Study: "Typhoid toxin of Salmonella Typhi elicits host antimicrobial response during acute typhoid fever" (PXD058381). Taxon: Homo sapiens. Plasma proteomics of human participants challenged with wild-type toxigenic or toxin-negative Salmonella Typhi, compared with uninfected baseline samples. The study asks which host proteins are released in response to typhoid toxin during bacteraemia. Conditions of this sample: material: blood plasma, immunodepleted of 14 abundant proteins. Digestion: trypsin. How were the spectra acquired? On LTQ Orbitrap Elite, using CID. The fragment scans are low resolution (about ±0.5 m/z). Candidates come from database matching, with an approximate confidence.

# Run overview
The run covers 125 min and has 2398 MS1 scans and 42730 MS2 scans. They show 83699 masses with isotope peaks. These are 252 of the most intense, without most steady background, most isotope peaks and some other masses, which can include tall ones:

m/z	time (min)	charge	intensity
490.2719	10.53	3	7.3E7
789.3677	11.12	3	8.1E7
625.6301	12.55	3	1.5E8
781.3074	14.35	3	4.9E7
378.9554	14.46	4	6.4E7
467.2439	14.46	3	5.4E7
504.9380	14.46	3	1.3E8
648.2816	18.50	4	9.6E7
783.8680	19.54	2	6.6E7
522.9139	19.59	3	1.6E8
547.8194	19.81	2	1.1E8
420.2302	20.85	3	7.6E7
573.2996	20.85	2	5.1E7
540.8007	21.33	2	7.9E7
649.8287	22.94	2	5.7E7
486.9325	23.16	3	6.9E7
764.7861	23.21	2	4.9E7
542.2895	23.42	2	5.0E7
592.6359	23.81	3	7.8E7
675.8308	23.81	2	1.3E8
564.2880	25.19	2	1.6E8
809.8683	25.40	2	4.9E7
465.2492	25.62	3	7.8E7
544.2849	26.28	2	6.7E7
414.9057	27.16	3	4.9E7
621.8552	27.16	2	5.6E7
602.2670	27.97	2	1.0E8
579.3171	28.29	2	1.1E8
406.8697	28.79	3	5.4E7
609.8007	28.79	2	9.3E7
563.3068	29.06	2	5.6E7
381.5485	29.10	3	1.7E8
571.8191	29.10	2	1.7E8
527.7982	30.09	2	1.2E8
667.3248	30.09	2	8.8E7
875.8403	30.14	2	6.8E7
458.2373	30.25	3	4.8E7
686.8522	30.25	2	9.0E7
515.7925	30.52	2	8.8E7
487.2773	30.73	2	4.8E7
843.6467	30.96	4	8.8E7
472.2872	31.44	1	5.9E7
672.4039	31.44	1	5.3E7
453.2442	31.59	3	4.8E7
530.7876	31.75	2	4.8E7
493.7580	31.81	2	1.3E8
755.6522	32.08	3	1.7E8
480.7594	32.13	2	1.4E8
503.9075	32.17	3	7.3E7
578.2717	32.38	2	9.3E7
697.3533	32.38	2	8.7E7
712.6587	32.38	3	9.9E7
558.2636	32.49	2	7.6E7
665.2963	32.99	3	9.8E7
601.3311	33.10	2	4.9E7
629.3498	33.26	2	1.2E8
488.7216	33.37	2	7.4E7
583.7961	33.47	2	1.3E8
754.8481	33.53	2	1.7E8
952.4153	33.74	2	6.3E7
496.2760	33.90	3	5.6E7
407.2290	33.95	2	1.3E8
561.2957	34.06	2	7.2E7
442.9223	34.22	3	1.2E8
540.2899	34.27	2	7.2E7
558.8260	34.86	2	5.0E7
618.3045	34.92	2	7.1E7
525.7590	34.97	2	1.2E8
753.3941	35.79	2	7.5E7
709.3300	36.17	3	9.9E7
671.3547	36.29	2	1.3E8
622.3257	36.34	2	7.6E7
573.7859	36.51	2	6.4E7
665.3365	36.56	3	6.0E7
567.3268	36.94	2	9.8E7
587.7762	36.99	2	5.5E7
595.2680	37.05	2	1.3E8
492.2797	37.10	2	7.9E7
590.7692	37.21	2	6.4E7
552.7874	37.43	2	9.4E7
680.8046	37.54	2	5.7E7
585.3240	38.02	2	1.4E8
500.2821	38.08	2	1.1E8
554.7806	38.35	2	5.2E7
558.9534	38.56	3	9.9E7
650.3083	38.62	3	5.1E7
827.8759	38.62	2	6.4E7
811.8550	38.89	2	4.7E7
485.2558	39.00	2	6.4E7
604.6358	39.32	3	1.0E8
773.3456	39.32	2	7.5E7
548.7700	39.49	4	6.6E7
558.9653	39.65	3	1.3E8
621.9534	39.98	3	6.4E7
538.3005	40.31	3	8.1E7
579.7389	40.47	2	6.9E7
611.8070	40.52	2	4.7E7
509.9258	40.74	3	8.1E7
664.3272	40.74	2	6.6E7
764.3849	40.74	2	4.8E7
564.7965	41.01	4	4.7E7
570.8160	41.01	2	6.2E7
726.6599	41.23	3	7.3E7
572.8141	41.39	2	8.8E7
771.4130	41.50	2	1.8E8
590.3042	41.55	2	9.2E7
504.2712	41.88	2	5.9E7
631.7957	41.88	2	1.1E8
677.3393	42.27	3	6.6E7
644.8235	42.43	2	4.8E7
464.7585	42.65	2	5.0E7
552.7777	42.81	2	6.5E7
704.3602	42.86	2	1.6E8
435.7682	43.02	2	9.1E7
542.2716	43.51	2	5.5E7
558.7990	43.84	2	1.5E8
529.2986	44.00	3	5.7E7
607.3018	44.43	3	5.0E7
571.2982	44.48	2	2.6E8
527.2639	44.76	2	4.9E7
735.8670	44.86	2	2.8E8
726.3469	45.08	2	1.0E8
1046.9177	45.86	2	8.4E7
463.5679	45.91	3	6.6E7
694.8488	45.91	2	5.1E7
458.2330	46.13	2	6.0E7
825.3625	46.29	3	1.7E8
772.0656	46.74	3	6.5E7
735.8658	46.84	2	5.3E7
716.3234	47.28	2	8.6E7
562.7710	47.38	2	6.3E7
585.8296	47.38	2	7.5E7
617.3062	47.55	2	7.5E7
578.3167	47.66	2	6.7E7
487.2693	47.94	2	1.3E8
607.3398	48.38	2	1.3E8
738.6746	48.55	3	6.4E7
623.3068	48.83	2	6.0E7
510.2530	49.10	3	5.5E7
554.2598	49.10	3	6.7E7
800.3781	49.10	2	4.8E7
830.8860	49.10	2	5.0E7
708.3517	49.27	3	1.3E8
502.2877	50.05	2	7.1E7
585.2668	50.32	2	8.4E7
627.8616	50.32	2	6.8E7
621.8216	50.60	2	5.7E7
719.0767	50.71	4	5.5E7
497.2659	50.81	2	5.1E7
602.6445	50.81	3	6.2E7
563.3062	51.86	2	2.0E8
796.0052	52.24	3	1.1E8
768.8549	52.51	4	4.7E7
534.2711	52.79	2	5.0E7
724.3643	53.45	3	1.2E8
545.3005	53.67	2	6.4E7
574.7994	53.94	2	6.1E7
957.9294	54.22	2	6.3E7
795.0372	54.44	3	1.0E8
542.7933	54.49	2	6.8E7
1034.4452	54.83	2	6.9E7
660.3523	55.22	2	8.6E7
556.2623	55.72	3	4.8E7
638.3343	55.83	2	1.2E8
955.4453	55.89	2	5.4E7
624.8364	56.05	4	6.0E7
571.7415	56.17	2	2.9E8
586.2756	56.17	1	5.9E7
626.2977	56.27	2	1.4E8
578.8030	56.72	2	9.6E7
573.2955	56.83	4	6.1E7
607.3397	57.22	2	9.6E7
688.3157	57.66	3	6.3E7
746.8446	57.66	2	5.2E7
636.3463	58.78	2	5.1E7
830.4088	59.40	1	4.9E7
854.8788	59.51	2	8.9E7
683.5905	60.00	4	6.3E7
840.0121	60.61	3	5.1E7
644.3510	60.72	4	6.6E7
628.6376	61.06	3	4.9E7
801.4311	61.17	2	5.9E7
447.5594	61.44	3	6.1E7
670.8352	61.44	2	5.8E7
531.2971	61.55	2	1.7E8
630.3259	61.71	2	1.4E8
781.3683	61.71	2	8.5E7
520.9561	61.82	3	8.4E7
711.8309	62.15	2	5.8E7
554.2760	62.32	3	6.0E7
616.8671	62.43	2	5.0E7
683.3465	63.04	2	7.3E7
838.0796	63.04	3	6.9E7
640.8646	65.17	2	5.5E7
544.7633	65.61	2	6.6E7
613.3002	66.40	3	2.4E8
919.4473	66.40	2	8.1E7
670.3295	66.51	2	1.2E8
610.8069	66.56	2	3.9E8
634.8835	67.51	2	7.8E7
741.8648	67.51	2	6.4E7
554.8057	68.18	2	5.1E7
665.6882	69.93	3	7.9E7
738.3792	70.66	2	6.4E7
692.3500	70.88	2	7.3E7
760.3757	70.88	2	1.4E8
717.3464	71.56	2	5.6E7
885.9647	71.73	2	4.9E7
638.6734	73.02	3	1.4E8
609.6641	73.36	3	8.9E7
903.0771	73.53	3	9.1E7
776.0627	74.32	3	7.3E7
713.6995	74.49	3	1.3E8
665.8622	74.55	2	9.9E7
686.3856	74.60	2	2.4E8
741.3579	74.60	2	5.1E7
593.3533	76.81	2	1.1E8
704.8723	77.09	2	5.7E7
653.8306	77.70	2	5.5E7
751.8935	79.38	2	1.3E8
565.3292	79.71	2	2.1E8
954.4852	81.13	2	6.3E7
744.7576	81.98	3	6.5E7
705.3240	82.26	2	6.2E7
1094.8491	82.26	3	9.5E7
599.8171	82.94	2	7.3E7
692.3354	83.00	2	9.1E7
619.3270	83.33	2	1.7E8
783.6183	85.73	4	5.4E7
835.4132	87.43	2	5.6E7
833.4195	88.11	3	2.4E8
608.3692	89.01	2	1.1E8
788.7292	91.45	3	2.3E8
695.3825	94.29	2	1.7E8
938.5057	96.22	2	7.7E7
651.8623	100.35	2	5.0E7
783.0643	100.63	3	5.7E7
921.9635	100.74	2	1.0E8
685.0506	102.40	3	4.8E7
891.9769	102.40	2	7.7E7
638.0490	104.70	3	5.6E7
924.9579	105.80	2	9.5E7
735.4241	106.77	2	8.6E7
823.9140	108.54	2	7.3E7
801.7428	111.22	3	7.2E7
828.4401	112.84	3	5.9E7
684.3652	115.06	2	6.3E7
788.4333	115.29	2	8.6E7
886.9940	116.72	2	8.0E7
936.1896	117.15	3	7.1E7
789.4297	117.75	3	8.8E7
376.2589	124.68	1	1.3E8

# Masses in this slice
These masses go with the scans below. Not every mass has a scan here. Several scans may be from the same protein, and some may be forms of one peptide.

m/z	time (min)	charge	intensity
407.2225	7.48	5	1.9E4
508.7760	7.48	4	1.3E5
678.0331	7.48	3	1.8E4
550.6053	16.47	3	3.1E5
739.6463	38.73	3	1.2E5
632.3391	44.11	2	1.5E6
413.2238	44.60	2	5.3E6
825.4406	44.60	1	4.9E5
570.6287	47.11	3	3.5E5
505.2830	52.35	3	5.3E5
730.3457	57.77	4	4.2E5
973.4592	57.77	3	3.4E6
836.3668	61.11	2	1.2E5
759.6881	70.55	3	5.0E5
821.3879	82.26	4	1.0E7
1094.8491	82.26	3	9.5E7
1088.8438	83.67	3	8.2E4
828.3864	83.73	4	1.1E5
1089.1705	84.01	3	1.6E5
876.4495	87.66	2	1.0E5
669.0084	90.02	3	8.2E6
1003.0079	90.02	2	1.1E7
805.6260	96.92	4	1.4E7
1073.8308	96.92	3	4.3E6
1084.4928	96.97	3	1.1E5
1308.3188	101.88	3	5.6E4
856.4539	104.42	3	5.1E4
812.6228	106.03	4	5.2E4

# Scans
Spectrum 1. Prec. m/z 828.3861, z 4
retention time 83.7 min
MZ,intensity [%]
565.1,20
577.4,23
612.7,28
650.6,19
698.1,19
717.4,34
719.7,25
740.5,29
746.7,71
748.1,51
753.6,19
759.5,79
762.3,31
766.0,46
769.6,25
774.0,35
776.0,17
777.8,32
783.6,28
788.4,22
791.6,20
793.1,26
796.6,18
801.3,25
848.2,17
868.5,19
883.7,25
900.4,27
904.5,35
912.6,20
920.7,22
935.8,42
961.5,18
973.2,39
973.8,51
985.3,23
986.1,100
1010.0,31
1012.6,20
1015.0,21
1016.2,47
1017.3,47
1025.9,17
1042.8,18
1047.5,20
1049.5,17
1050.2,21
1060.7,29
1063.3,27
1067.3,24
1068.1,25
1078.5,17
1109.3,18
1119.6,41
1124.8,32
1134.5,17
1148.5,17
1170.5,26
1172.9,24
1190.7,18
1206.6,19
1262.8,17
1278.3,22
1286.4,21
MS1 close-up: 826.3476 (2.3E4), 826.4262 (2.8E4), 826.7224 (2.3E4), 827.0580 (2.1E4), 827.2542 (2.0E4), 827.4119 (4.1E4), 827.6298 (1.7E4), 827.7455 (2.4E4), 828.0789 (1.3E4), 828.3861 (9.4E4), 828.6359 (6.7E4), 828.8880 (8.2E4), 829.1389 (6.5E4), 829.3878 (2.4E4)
Suggested sequence: not identified

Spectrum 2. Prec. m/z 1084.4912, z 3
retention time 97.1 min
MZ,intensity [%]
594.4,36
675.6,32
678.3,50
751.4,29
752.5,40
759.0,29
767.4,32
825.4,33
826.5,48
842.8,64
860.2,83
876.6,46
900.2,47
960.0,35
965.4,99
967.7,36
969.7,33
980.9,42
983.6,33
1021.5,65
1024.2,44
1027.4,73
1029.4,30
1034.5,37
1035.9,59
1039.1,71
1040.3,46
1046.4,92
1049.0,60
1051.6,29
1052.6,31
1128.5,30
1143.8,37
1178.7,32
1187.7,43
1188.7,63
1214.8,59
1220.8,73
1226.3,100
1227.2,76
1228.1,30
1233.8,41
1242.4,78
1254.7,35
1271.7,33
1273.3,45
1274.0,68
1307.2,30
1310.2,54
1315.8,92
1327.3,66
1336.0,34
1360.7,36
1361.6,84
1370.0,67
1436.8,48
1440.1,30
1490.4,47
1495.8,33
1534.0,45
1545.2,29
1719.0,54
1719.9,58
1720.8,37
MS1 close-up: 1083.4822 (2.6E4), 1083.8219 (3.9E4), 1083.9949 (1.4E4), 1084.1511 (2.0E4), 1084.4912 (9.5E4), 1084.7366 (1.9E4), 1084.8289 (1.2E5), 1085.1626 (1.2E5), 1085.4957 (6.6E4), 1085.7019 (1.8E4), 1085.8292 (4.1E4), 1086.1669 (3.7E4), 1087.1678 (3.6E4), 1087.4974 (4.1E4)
Suggested sequence: DGWHSWPIAHQW[Dioxidation]PQGPSAVDAAFSWEEK
Confidence: less likely
Interpreted peaks:
594.4	b_10^2
678.3	y_5
751.4	b_6-H2O
767.4	b_12^2
825.4	y_6
860.2	y_16^2
967.7	y_8
1178.7	b_21^2
1187.7	b_10
1242.4	y_22^2
1315.8	b_11
1436.8	y_13
1534.0	b_12
1719.0	y_16
1719.9	y_16 13C

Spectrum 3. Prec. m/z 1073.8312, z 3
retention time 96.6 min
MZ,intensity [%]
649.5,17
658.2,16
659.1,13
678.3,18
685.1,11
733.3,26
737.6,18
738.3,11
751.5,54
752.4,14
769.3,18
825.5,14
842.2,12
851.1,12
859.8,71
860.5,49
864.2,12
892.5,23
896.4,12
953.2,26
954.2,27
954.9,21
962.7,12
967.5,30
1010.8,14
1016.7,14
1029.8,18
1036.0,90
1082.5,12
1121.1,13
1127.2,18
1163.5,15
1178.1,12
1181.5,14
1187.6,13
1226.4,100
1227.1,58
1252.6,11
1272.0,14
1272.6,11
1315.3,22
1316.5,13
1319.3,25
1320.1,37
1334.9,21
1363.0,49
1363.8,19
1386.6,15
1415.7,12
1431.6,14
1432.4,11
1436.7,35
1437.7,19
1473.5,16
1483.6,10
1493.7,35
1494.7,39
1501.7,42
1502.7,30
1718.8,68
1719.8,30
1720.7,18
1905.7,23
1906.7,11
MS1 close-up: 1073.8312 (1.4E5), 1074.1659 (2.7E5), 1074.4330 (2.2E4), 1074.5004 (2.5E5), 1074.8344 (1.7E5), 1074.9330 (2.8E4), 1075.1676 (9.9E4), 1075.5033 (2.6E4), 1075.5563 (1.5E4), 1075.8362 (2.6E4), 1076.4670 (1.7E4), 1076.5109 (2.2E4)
Suggested sequence: DGWHSWPIAHQWPQGPSAVDAAFSWEEK
Confidence: almost certain
Interpreted peaks:
678.3	y_5
751.5	b_12^2
769.3	b_6
825.5	y_6
859.8	y_16^2
864.2	b_14^2
892.5	b_15^2
896.4	y_7
953.2	y_17^2
967.5	y_8
1036.0	y_27^3
1082.5	y_9
1121.1	y_20^2
1127.2	b_20^2
1163.5	y_10-H2O
1181.5	y_10
1187.6	b_10
1226.4	y_22^2
1252.6	y_11
1272.0	b_23^2
1315.3	b_24^2
1319.3	y_23^2
1363.0	y_24^2
1431.6	y_25^2
1436.7	y_13
1437.7	y_13 13C
1493.7	y_14
1494.7	y_14 13C
1501.7	b_12
1502.7	b_12 13C
1718.8	y_16
1719.8	y_16 13C

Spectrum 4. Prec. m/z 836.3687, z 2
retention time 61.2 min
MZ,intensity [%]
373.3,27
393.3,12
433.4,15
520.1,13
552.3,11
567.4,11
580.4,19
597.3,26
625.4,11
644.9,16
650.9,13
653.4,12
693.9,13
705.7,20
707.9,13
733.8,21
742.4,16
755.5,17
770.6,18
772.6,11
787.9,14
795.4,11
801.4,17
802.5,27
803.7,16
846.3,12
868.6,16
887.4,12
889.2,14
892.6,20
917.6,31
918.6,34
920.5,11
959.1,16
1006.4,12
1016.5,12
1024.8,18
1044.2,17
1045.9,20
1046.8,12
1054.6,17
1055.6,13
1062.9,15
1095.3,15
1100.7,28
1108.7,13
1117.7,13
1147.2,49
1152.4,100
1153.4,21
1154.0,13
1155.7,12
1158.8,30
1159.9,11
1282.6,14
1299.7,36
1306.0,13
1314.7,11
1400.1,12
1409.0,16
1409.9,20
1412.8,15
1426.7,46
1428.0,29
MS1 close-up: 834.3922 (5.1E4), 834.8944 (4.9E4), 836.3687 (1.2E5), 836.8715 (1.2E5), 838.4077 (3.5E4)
Suggested sequence: C[Carbamidomethyl]VLFPYGGC[Carbamidomethyl]QGN[Deamidated]GNK
Confidence: more likely than not
Competing matches: C[Carbamidomethyl]VLFPYGGC[Carbamidomethyl]QGNGN[Deamidated]K (less likely)
Interpreted peaks (best match):
373.3	b_3
433.4	y_4
892.6	y_9
1054.6	b_9
1152.4	y_11
1153.4	y_11 13C
1299.7	y_12
1412.8	y_13

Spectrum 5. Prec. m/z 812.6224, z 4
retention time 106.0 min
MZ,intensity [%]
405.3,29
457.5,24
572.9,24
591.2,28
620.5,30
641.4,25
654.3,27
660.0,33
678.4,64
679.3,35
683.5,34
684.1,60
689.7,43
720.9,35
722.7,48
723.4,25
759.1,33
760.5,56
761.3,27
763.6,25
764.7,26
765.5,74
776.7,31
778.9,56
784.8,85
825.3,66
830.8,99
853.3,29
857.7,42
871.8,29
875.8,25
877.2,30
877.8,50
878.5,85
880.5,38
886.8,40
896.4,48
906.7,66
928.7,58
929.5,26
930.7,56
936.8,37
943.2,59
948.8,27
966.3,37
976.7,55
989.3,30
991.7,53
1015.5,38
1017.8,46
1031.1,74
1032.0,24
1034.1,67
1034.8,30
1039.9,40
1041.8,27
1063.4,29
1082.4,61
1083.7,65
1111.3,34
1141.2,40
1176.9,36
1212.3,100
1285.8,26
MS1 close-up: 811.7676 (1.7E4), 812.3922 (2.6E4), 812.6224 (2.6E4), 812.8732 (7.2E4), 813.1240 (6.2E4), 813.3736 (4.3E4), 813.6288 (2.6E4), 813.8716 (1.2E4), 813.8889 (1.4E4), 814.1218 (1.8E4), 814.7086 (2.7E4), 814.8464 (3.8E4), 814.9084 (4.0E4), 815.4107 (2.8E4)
Suggested sequence: no confident match

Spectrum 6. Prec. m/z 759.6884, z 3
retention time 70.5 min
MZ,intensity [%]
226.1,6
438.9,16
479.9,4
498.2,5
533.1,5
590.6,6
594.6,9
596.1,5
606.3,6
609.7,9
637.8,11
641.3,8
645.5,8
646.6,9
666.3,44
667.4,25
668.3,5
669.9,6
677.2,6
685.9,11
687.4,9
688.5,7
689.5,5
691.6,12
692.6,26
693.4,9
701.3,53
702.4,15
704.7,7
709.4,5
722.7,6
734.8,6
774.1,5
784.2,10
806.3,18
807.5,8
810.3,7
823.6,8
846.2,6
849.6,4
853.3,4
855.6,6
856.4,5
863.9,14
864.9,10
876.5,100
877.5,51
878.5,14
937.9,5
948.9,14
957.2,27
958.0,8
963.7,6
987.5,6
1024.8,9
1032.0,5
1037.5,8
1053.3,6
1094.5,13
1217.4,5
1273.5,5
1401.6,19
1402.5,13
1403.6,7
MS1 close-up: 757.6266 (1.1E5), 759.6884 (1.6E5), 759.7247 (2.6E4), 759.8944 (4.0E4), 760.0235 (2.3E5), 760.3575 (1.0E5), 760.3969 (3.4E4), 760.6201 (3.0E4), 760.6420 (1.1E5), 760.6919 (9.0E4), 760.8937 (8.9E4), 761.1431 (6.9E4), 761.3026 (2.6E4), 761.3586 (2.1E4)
Suggested sequence: GFC[Carbamidomethyl]WC[Carbamidomethyl]VDKYGQPLPGYTTK
Confidence: almost certain
Interpreted peaks:
438.9	y_8^2
533.1	b_4-H2O
637.8	b_10^2
666.3	y_6
667.4	y_6 13C
701.3	b_11^2
784.2	y_14^2
806.3	b_13^2
810.3	b_6
863.9	y_15^2
876.5	y_8
877.5	y_8 13C
957.2	y_16^2
987.5	y_9-NH3
1037.5	y_17^2
1053.3	b_8
1273.5	b_10
1401.6	b_11
1402.5	b_11 13C

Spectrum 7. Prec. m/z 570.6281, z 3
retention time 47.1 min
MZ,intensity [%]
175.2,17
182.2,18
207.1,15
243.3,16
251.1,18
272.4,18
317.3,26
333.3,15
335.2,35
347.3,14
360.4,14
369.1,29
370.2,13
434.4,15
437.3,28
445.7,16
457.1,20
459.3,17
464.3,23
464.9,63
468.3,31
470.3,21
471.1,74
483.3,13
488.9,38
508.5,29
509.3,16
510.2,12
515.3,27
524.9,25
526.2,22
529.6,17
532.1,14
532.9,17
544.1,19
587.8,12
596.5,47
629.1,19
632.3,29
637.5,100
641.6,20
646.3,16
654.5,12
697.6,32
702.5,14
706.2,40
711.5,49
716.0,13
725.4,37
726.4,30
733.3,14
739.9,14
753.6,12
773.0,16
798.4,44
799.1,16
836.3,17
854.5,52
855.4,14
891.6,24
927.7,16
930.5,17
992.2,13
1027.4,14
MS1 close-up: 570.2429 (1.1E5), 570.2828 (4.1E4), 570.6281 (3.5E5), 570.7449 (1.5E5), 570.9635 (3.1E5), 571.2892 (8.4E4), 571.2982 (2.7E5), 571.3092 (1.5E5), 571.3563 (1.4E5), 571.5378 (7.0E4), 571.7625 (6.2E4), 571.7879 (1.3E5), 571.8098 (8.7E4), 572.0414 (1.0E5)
Suggested sequence: N[Deamidated]AIHTFVQSGSHLAAR
Confidence: about even
Competing matches: NAIHTFVQ[Deamidated]SGSHLAAR (about even)
Interpreted peaks (best match):
175.2	y_1
317.3	y_3
437.3	b_4
457.1	b_8^2
471.1	y_13^3
488.9	b_14^3
637.5	y_12^2
654.5	y_6
697.6	b_13^2
706.2	y_13^2
711.5	y_7
733.3	b_14^2
798.4	y_8 or y_15^2

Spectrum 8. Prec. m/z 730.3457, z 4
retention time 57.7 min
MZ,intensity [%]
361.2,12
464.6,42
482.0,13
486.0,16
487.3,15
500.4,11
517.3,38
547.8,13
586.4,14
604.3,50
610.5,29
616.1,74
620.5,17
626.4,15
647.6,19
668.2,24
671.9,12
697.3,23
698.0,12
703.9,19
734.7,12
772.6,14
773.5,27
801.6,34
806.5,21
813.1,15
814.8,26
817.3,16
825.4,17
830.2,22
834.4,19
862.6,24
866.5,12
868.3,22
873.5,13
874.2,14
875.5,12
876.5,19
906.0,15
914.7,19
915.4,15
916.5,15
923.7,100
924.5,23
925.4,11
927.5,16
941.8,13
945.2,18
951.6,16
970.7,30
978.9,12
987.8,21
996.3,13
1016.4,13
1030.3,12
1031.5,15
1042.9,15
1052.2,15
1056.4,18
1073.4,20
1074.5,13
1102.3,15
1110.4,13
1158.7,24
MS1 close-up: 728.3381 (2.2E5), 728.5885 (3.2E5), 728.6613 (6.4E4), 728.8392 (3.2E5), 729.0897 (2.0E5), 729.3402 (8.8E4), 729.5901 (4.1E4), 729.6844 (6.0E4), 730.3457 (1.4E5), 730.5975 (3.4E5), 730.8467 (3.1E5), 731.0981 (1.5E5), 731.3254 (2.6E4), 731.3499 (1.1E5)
Suggested sequence: NWETEITAQPDGGKTENC[Carbamidomethyl]AVLSGAANGK
Confidence: highly likely
Interpreted peaks:
517.3	y_6
604.3	y_7
616.1	y_19^3
773.5	b_6
814.8	b_15^2
817.3	y_17^2
923.7	y_19^2
927.5	b_8-H2O or b_17-H2O^2
1016.4	b_18^2
1052.2	b_19^2
1056.4	b_9-NH3
1073.4	b_9 or y_22^2

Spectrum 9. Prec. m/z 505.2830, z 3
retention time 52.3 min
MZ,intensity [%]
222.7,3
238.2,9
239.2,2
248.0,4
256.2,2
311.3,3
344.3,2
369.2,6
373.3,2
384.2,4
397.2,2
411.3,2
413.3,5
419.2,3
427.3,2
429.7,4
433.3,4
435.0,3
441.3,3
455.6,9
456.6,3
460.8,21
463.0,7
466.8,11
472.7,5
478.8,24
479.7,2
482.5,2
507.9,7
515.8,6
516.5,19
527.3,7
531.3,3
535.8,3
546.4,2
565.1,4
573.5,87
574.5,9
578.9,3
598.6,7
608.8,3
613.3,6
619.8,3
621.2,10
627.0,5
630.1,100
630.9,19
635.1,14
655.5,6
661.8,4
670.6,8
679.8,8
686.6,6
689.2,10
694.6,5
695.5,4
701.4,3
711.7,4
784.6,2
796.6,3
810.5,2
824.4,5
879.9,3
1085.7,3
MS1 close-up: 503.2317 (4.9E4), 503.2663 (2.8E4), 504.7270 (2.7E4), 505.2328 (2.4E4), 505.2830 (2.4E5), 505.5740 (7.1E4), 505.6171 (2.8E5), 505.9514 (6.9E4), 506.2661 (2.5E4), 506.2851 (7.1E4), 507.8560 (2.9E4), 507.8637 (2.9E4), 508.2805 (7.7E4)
Suggested sequence: [Formyl]-VKIDQTVEELRR
Confidence: highly likely
Interpreted peaks:
238.2	b_2-H2O
256.2	b_2
369.2	b_3
427.3	y_3-NH3
515.8	y_8^2
535.8	b_9^2
573.5	y_9^2 or y_4
621.2	y_10-H2O^2 or y_10-NH3^2
630.1	y_10^2
670.6	b_11^2

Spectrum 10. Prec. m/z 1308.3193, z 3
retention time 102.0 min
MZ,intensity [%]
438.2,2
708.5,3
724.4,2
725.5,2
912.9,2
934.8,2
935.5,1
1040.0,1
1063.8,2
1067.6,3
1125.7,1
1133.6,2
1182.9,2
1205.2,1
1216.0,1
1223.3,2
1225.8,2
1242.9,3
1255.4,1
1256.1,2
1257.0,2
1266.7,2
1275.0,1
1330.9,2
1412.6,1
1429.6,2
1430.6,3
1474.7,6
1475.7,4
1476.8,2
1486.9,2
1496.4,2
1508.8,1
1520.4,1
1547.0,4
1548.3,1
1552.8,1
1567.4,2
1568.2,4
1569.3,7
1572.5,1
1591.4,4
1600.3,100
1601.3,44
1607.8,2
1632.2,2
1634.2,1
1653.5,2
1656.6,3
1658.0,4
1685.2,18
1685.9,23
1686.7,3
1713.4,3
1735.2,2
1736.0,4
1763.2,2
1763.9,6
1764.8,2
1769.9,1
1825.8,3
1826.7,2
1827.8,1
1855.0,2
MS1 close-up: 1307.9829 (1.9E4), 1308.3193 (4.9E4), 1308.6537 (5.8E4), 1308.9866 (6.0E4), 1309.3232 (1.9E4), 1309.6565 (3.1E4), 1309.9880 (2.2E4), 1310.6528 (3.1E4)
Suggested sequence: VVAQGVGIPEDSIFTM[Oxidation]ADRGEC[Carbamidomethyl]VPGEQ[Deamidated]EPEPILIPR
Confidence: more likely than not
Competing matches: VVAQGVGIPEDSIFTM[Oxidation]ADRGEC[Carbamidomethyl]VPGEQEPEPILIPR at M+1 (less likely)
Interpreted peaks (best match):
438.2	b_5-NH3
708.5	y_6
934.8	y_8
1430.6	b_27^2
1591.4	y_28-H2O^2
1600.3	y_28^2
1685.2	y_30^2
1713.4	b_32^2
1763.2	y_32^2

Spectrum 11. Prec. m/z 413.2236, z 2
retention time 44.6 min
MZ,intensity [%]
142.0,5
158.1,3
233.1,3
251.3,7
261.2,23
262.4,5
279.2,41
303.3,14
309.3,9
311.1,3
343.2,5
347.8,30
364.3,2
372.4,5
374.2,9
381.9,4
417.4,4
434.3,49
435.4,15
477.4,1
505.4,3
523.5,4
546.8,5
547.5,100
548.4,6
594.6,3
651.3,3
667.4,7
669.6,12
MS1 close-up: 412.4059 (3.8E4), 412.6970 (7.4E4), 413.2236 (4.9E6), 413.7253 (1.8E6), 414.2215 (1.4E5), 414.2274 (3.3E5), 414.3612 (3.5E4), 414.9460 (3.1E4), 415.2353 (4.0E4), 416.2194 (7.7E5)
Suggested sequence: [Formyl]-LHIMAGR
Confidence: highly likely
Interpreted peaks:
142.0	b_1
158.1	y_1-NH3
251.3	a_2
261.2	b_2-H2O
279.2	b_2
303.3	y_3
364.3	a_3
374.2	b_3-H2O
434.3	y_4
435.4	y_4 13C
505.4	b_4-H2O
523.5	b_4
547.5	y_5
548.4	y_5 13C
651.3	b_6
667.4	y_6-NH3

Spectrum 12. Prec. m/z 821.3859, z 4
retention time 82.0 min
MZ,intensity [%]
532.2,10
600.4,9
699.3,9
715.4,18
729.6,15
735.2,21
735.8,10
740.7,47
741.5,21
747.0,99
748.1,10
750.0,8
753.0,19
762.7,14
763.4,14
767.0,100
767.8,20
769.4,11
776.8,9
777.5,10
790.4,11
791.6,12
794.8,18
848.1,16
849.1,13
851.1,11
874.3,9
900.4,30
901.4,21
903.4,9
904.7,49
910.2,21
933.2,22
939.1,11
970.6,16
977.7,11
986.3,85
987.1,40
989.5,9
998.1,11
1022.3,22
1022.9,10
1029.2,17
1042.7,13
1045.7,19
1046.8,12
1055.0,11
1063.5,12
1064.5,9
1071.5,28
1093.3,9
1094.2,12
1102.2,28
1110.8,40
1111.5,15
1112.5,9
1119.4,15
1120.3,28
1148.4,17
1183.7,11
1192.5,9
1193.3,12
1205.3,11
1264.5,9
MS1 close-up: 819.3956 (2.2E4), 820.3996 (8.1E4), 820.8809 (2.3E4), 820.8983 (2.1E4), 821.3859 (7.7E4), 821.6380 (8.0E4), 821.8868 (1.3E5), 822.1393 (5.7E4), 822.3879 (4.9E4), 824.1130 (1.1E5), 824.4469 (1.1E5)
Suggested sequence: SLGPNSC[Carbamidomethyl]SANGPGLYLIHGPNLYC[Carbamidomethyl]YSDVEK
Confidence: highly likely
Interpreted peaks:
740.7	y_6
747.0	y_19^3
904.7	y_15^2
986.3	y_16^2
1042.7	y_17^2
1063.5	y_8
1064.5	y_8 13C
1110.8	b_22^2
1148.4	y_20^2
1192.5	b_23^2
1205.3	y_21^2

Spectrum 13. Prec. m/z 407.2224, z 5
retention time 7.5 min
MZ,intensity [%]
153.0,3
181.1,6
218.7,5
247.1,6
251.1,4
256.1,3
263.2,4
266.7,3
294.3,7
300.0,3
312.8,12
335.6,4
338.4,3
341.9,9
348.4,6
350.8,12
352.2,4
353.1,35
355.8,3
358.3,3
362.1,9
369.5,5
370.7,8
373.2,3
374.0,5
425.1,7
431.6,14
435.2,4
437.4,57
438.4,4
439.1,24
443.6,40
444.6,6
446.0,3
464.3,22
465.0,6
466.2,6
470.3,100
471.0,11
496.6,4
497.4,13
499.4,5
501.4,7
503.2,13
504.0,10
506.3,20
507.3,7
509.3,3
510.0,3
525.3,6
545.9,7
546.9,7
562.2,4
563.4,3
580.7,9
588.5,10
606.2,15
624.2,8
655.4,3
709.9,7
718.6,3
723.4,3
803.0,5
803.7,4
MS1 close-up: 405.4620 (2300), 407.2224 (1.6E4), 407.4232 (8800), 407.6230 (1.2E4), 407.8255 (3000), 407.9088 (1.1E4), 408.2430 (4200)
Suggested sequence: QDPPSVVVTSHQAPGEKKK
Confidence: highly likely
Interpreted peaks:
312.8	b_6^2
341.9	y_9^3
370.7	y_10^3
437.4	y_12^3
443.6	y_8^2
470.3	y_13^3
525.3	b_5
606.2	b_6-H2O or y_11^2
624.2	b_6
655.4	y_12^2
723.4	b_7

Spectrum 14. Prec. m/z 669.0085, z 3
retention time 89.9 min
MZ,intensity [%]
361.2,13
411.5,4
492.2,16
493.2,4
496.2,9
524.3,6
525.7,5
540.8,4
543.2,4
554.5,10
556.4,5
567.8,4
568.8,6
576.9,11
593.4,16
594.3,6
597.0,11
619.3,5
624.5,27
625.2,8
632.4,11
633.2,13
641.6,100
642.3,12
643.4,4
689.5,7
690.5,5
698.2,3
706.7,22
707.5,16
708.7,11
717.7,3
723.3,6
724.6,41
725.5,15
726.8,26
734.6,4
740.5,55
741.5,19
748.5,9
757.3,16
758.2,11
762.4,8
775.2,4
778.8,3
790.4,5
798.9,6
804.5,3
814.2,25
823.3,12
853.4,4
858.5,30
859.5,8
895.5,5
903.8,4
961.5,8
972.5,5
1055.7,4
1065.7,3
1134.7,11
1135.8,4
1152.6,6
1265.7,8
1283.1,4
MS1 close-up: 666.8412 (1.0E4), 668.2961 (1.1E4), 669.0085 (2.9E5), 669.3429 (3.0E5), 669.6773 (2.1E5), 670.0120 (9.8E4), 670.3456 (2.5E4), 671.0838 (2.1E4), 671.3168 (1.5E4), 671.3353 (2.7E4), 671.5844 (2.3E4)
Suggested sequence: VVAQGVGIPEDSIFTMADR
Confidence: almost certain
Interpreted peaks:
361.2	y_3
411.5	b_9^2
492.2	y_4
493.2	y_4 13C
554.5	b_6
576.9	b_12^2
593.4	y_5
624.5	b_13-H2O^2
632.4	y_11-H2O^2
633.2	b_13^2 or y_11-NH3^2
641.6	y_11^2
724.6	b_8
725.5	b_8 13C
726.8	y_13^2
740.5	y_6
741.5	y_6 13C
748.5	b_15-H2O^2
757.3	b_15^2
814.2	b_16-H2O^2
823.3	b_16^2
853.4	y_7
858.5	b_17^2
1055.7	y_9
1065.7	b_11
1134.7	b_12-H2O
1135.8	b_12-H2O 13C
1152.6	b_12
1265.7	b_13

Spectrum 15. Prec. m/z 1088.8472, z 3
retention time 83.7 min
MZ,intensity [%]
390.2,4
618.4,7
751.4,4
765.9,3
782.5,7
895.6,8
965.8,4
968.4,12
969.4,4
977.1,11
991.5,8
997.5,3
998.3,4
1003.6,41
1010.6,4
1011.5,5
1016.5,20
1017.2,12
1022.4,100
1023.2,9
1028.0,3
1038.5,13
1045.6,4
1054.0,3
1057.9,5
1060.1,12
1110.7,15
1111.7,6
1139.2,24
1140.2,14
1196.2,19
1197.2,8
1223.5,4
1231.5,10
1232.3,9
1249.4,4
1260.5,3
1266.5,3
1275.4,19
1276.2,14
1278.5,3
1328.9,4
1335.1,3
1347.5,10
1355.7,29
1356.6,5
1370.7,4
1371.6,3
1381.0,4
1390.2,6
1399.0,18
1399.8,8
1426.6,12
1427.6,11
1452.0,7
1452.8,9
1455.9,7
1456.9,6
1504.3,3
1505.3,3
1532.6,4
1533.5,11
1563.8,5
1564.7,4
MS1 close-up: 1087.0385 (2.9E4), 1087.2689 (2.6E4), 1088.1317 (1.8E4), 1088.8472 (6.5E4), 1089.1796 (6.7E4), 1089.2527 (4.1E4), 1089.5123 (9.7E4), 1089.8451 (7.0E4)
Compared with scan 12, this peptide measures about 17.99 Da lighter. Moved by the same mass, divided by the ion's charge: scan 12's y_15^2 to 895.6, y_16^2 to 977.1, y_20^2 to 1139.2, y_21^2 to 1196.2.
Suggested sequence: SLGPNSC[Carbamidomethyl]SANGPGLYLIHGPNLYC[Carbamidomethyl]YSD[Dehydrated]VEK
Confidence: about even
Competing matches: SLGPNSC[Carbamidomethyl]SANGPGLYLIHGPNLYC[Carbamidomethyl]YS[Dehydrated]DVEK (less likely); SLGPNSC[Carbamidomethyl]SANGPGLYLIHGPNLYC[Carbamidomethyl]YSDVE[Dehydrated]K (less likely)
Interpreted peaks (best match):
782.5	y_13^2
895.6	y_15^2
968.4	y_16-H2O^2 or y_16-NH3^2
977.1	y_16^2
1003.6	y_27^3
1022.4	y_28^3
1060.1	y_29^3
1110.7	y_19^2 or b_22^2
1139.2	y_20^2
1196.2	y_21^2
1231.5	y_22^2
1275.4	y_23^2
1399.0	y_25^2
1426.6	y_12
1427.6	y_12 13C
1455.9	y_26^2
1504.3	y_27^2
1563.8	y_13
1564.7	y_13 13C

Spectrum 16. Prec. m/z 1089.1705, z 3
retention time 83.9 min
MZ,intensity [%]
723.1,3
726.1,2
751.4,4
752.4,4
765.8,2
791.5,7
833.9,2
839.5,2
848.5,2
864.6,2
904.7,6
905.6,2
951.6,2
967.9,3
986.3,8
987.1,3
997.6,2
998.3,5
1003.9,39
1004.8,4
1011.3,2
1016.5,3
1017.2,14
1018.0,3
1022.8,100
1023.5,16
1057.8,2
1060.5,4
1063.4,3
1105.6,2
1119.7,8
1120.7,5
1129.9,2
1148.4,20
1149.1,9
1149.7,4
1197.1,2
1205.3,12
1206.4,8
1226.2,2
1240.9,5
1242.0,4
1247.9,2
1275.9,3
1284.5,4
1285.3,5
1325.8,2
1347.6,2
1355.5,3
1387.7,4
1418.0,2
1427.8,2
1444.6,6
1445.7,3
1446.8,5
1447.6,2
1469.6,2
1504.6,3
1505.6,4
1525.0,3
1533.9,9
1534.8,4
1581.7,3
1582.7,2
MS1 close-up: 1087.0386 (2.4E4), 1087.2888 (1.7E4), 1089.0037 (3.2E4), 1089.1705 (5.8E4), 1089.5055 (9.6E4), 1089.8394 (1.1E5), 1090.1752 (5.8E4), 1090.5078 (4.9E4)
Suggested sequence: SLGPN[Ammonia-loss]SC[Carbamidomethyl]SANGPGLYLIHGPNLYC[Carbamidomethyl]YSDVEK
Confidence: less likely
Competing matches: SLGPNSC[Carbamidomethyl]SAN[Ammonia-loss]GPGLYLIHGPNLYC[Carbamidomethyl]YSDVEK (less likely)
Interpreted peaks (best match):
986.3	y_16^2
1003.9	y_27^3
1022.8	y_28^3
1063.4	y_8
1119.7	y_19^2
1148.4	y_20^2
1205.3	y_21^2
1387.7	y_11
1444.6	y_12
1445.7	y_12 13C
1504.6	y_27^2
1581.7	y_13
1582.7	y_13 13C

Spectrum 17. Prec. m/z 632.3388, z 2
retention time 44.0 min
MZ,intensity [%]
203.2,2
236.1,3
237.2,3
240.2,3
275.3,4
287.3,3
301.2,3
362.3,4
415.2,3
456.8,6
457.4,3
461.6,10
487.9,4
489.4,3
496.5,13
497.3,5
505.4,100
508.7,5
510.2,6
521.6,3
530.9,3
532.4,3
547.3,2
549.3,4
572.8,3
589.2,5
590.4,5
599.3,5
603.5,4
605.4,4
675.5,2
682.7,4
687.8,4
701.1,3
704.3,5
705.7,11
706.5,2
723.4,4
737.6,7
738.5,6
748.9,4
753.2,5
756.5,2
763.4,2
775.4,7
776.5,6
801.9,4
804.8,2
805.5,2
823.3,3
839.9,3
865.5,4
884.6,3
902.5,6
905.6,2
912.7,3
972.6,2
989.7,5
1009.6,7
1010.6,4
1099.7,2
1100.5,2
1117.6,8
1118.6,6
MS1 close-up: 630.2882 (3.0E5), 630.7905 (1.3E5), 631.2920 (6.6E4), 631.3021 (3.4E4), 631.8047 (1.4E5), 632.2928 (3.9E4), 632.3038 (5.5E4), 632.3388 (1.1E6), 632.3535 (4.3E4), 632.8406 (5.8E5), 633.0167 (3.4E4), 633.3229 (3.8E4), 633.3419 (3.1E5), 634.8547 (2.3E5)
Suggested sequence: [Formyl]-LLPHANEVSQK
Confidence: highly likely
Interpreted peaks:
275.3	y_2
362.3	y_3
461.6	y_4 or a_4
489.4	b_4
496.5	y_9-H2O^2
505.4	y_9^2
590.4	y_5
704.3	y_6
884.6	b_8-H2O
902.5	b_8
989.7	b_9
1009.6	y_9
1010.6	y_9 13C
1099.7	b_10-H2O
1100.5	b_10-NH3
1117.6	b_10
1118.6	b_10 13C

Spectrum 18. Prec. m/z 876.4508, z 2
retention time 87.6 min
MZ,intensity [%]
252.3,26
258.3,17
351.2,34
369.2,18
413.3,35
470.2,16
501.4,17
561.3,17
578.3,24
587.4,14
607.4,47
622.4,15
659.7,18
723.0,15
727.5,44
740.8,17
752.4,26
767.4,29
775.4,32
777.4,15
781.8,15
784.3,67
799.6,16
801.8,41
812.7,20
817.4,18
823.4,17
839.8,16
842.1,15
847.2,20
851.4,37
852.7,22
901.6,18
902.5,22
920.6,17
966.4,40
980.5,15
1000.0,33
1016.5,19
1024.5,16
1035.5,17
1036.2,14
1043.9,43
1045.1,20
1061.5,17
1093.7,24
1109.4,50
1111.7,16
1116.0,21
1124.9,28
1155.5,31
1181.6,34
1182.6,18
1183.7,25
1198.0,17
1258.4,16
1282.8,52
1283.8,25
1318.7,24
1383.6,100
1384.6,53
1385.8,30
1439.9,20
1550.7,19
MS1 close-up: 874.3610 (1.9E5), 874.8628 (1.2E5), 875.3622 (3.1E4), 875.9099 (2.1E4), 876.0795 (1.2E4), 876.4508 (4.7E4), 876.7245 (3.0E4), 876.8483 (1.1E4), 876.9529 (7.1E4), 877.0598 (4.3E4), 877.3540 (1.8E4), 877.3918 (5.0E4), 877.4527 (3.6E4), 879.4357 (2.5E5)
Suggested sequence: [Formyl]-IKVTTSQDMLSIMEK
Confidence: less likely
Interpreted peaks:
252.3	b_2-H2O
351.2	b_3-H2O
369.2	b_3
470.2	b_4
607.4	y_5
851.4	y_7
901.6	b_8
966.4	y_8
1181.6	y_10
1182.6	y_10 13C
1282.8	y_11
1283.8	y_11 13C
1383.6	y_12
1384.6	y_12 13C

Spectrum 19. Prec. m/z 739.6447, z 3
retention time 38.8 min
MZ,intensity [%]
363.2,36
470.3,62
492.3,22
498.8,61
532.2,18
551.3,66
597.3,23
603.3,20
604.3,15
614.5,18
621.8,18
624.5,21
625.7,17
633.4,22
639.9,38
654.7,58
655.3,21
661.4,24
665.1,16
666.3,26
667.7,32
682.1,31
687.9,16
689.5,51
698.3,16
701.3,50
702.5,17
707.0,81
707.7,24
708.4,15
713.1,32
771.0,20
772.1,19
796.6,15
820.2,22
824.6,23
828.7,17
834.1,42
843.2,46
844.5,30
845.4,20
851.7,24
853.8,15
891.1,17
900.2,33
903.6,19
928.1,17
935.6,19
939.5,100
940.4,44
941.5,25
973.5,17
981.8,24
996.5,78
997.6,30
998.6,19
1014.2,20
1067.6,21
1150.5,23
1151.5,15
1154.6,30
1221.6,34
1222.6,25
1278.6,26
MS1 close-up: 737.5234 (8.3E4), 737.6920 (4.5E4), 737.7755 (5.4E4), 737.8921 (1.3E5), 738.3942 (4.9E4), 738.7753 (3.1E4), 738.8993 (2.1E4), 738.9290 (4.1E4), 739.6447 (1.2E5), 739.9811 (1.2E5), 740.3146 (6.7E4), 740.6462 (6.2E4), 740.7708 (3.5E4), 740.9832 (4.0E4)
Suggested sequence: KED[Dehydrated]SC[Carbamidomethyl]QLGYSAGPC[Carbamidomethyl]MGMTSR
Confidence: about even
Competing matches: KEDS[Dehydrated]C[Carbamidomethyl]QLGYSAGPC[Carbamidomethyl]MGMTSR (less likely); KE[Dehydrated]DSC[Carbamidomethyl]QLGYSAGPC[Carbamidomethyl]MGMTSR (less likely)
Interpreted peaks (best match):
363.2	y_3
470.3	y_8^2
498.8	y_9^2
532.2	b_9^2
551.3	y_5
639.9	b_12^2
687.9	y_13^2
834.1	b_15^2
928.1	b_17^2
939.5	y_8
940.4	y_8 13C
996.5	y_9
997.6	y_9 13C
1067.6	y_10
1150.5	b_10
1151.5	b_10 13C
1154.6	y_11
1221.6	b_11
1222.6	b_11 13C
1278.6	b_12

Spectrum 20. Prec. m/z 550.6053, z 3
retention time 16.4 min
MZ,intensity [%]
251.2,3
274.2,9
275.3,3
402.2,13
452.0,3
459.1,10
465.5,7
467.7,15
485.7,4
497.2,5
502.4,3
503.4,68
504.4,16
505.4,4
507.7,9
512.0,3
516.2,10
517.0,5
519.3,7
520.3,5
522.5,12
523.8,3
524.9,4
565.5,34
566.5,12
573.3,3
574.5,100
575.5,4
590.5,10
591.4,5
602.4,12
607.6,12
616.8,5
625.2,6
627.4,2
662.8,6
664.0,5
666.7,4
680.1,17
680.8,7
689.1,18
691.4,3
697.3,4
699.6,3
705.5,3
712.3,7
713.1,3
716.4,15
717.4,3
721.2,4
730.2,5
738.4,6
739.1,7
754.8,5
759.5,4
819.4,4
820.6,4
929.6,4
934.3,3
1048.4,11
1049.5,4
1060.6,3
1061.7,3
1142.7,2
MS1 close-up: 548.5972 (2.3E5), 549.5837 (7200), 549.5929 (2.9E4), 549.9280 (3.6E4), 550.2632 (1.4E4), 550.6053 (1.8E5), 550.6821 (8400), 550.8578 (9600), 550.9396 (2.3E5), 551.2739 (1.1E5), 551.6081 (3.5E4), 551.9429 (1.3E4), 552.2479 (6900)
Suggested sequence: RFNTANDDNVTQVR
Confidence: almost certain
Interpreted peaks:
274.2	y_2
402.2	y_3
459.1	b_8-H2O^2 or b_8-NH3^2
467.7	b_8^2
503.4	y_4
504.4	y_4 13C
516.2	b_9-H2O^2 or b_9-NH3^2
519.3	b_4
524.9	b_9^2
565.5	b_10-H2O^2
573.3	b_5-NH3
574.5	b_10^2
602.4	y_5
616.8	y_11^2
680.1	b_12-H2O^2
689.1	b_12^2
716.4	y_6
717.4	y_6 13C
819.4	b_7
1048.4	b_9
1049.5	b_9 13C
1060.6	y_9
1061.7	y_9 13C

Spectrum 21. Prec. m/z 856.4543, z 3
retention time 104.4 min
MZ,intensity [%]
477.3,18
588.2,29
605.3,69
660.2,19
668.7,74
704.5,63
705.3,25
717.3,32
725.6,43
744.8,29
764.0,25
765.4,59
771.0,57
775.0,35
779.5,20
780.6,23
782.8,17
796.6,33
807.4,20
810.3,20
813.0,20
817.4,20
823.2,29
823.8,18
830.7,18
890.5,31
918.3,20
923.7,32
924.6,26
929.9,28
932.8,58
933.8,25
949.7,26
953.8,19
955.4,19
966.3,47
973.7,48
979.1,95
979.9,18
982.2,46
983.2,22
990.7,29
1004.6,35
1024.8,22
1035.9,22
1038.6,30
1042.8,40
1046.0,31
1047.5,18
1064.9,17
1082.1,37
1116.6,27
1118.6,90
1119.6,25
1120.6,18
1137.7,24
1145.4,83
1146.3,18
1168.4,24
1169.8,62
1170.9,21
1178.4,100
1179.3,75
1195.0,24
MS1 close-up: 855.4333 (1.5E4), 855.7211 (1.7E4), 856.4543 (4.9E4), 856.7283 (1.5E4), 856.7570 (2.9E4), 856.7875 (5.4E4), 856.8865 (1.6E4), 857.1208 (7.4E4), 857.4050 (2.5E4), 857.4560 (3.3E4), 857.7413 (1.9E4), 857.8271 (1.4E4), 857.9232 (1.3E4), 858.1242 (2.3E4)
Suggested sequence: VLTGNPRLDLQEINNWVQAQMK
Confidence: almost certain
Interpreted peaks:
477.3	y_4
605.3	y_5
704.5	y_6
725.6	b_13^2
744.8	y_12^2
782.8	b_14^2
830.7	b_15-H2O^2
890.5	y_7
932.8	b_16^2
982.2	b_17^2
1004.6	y_8
1046.0	b_18^2
1082.1	b_19^2
1118.6	y_9
1119.6	y_9 13C
1178.4	y_20^2

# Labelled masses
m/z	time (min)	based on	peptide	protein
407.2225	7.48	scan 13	QDPPSVVVTSHQAPGEKKK	AZGP1
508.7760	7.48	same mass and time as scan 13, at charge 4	QDPPSVVVTSHQAPGEKKK	AZGP1
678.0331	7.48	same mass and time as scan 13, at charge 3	QDPPSVVVTSHQAPGEKKK	AZGP1
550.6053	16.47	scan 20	RFNTANDDNVTQVR	CAT
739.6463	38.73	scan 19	KED[Dehydrated]SC[Carbamidomethyl]QLGYSAGPC[Carbamidomethyl]MGMTSR (site uncertain)	AMBP
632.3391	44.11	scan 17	[Formyl]-LLPHANEVSQK	APOA4
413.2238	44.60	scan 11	[Formyl]-LHIMAGR	HPX (or a close relative)
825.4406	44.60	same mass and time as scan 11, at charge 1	[Formyl]-LHIMAGR	HPX (or a close relative)
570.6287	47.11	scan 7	N[Deamidated]AIHTFVQSGSHLAAR (site uncertain)	CAT
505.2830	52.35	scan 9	[Formyl]-VKIDQTVEELRR	APOA4
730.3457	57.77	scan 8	NWETEITAQPDGGKTENC[Carbamidomethyl]AVLSGAANGK	CLEC3B
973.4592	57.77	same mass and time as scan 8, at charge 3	NWETEITAQPDGGKTENC[Carbamidomethyl]AVLSGAANGK	CLEC3B
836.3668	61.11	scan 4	C[Carbamidomethyl]VLFPYGGC[Carbamidomethyl]QGN[Deamidated]GNK (site uncertain)	AMBP
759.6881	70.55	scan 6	GFC[Carbamidomethyl]WC[Carbamidomethyl]VDKYGQPLPGYTTK	IGFBP3
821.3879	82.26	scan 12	SLGPNSC[Carbamidomethyl]SANGPGLYLIHGPNLYC[Carbamidomethyl]YSDVEK	HPX
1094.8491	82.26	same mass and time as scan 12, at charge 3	SLGPNSC[Carbamidomethyl]SANGPGLYLIHGPNLYC[Carbamidomethyl]YSDVEK	HPX
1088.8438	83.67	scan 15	SLGPNSC[Carbamidomethyl]SANGPGLYLIHGPNLYC[Carbamidomethyl]YSD[Dehydrated]VEK (site uncertain)	HPX
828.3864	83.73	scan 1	unlabelled	-
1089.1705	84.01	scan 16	SLGPN[Ammonia-loss]SC[Carbamidomethyl]SANGPGLYLIHGPNLYC[Carbamidomethyl]YSDVEK (only a guess)	HPX, if the peptide is right
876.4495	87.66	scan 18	[Formyl]-IKVTTSQDMLSIMEK (only a guess)	SERPING1, if the peptide is right
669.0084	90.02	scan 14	VVAQGVGIPEDSIFTMADR	AMBP
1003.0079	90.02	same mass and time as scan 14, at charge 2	VVAQGVGIPEDSIFTMADR	AMBP
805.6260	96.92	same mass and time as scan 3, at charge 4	DGWHSWPIAHQWPQGPSAVDAAFSWEEK	HPX
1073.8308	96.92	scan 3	DGWHSWPIAHQWPQGPSAVDAAFSWEEK	HPX
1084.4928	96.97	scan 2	DGWHSWPIAHQW[Dioxidation]PQGPSAVDAAFSWEEK (only a guess)	HPX, if the peptide is right
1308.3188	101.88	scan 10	VVAQGVGIPEDSIFTM[Oxidation]ADRGEC[Carbamidomethyl]VPGEQ[Deamidated]EPEPILIPR (uncertain)	AMBP, if the peptide is right
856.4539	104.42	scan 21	VLTGNPRLDLQEINNWVQAQMK	SERPINF1
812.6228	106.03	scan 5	unlabelled	-

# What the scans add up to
- Scans 3, 11, 12 and 15: 3 peptides of Hemopexin (HPX, P02790). These scans cover residues 290-317, 372-378 and 412-441 of its 462 residues. 1 of the peptides could also come from a close relative. Scans 2 and 16 may belong here too.
- Scans 4, 14 and 19: 3 peptides of Protein AMBP (AMBP, P02760). These scans cover residues 167-185, 227-246 and 312-326 of its 352 residues. Scan 10 may belong here too.
- Scans 7 and 20: 2 peptides of Catalase (CAT, P04040). These scans cover residues 431-444 and 507-522 of its 527 residues.
- Scans 9 and 17: 2 peptides of Apolipoprotein A-IV (APOA4, P06727). These scans cover residues 113-123 and 210-221 of its 396 residues.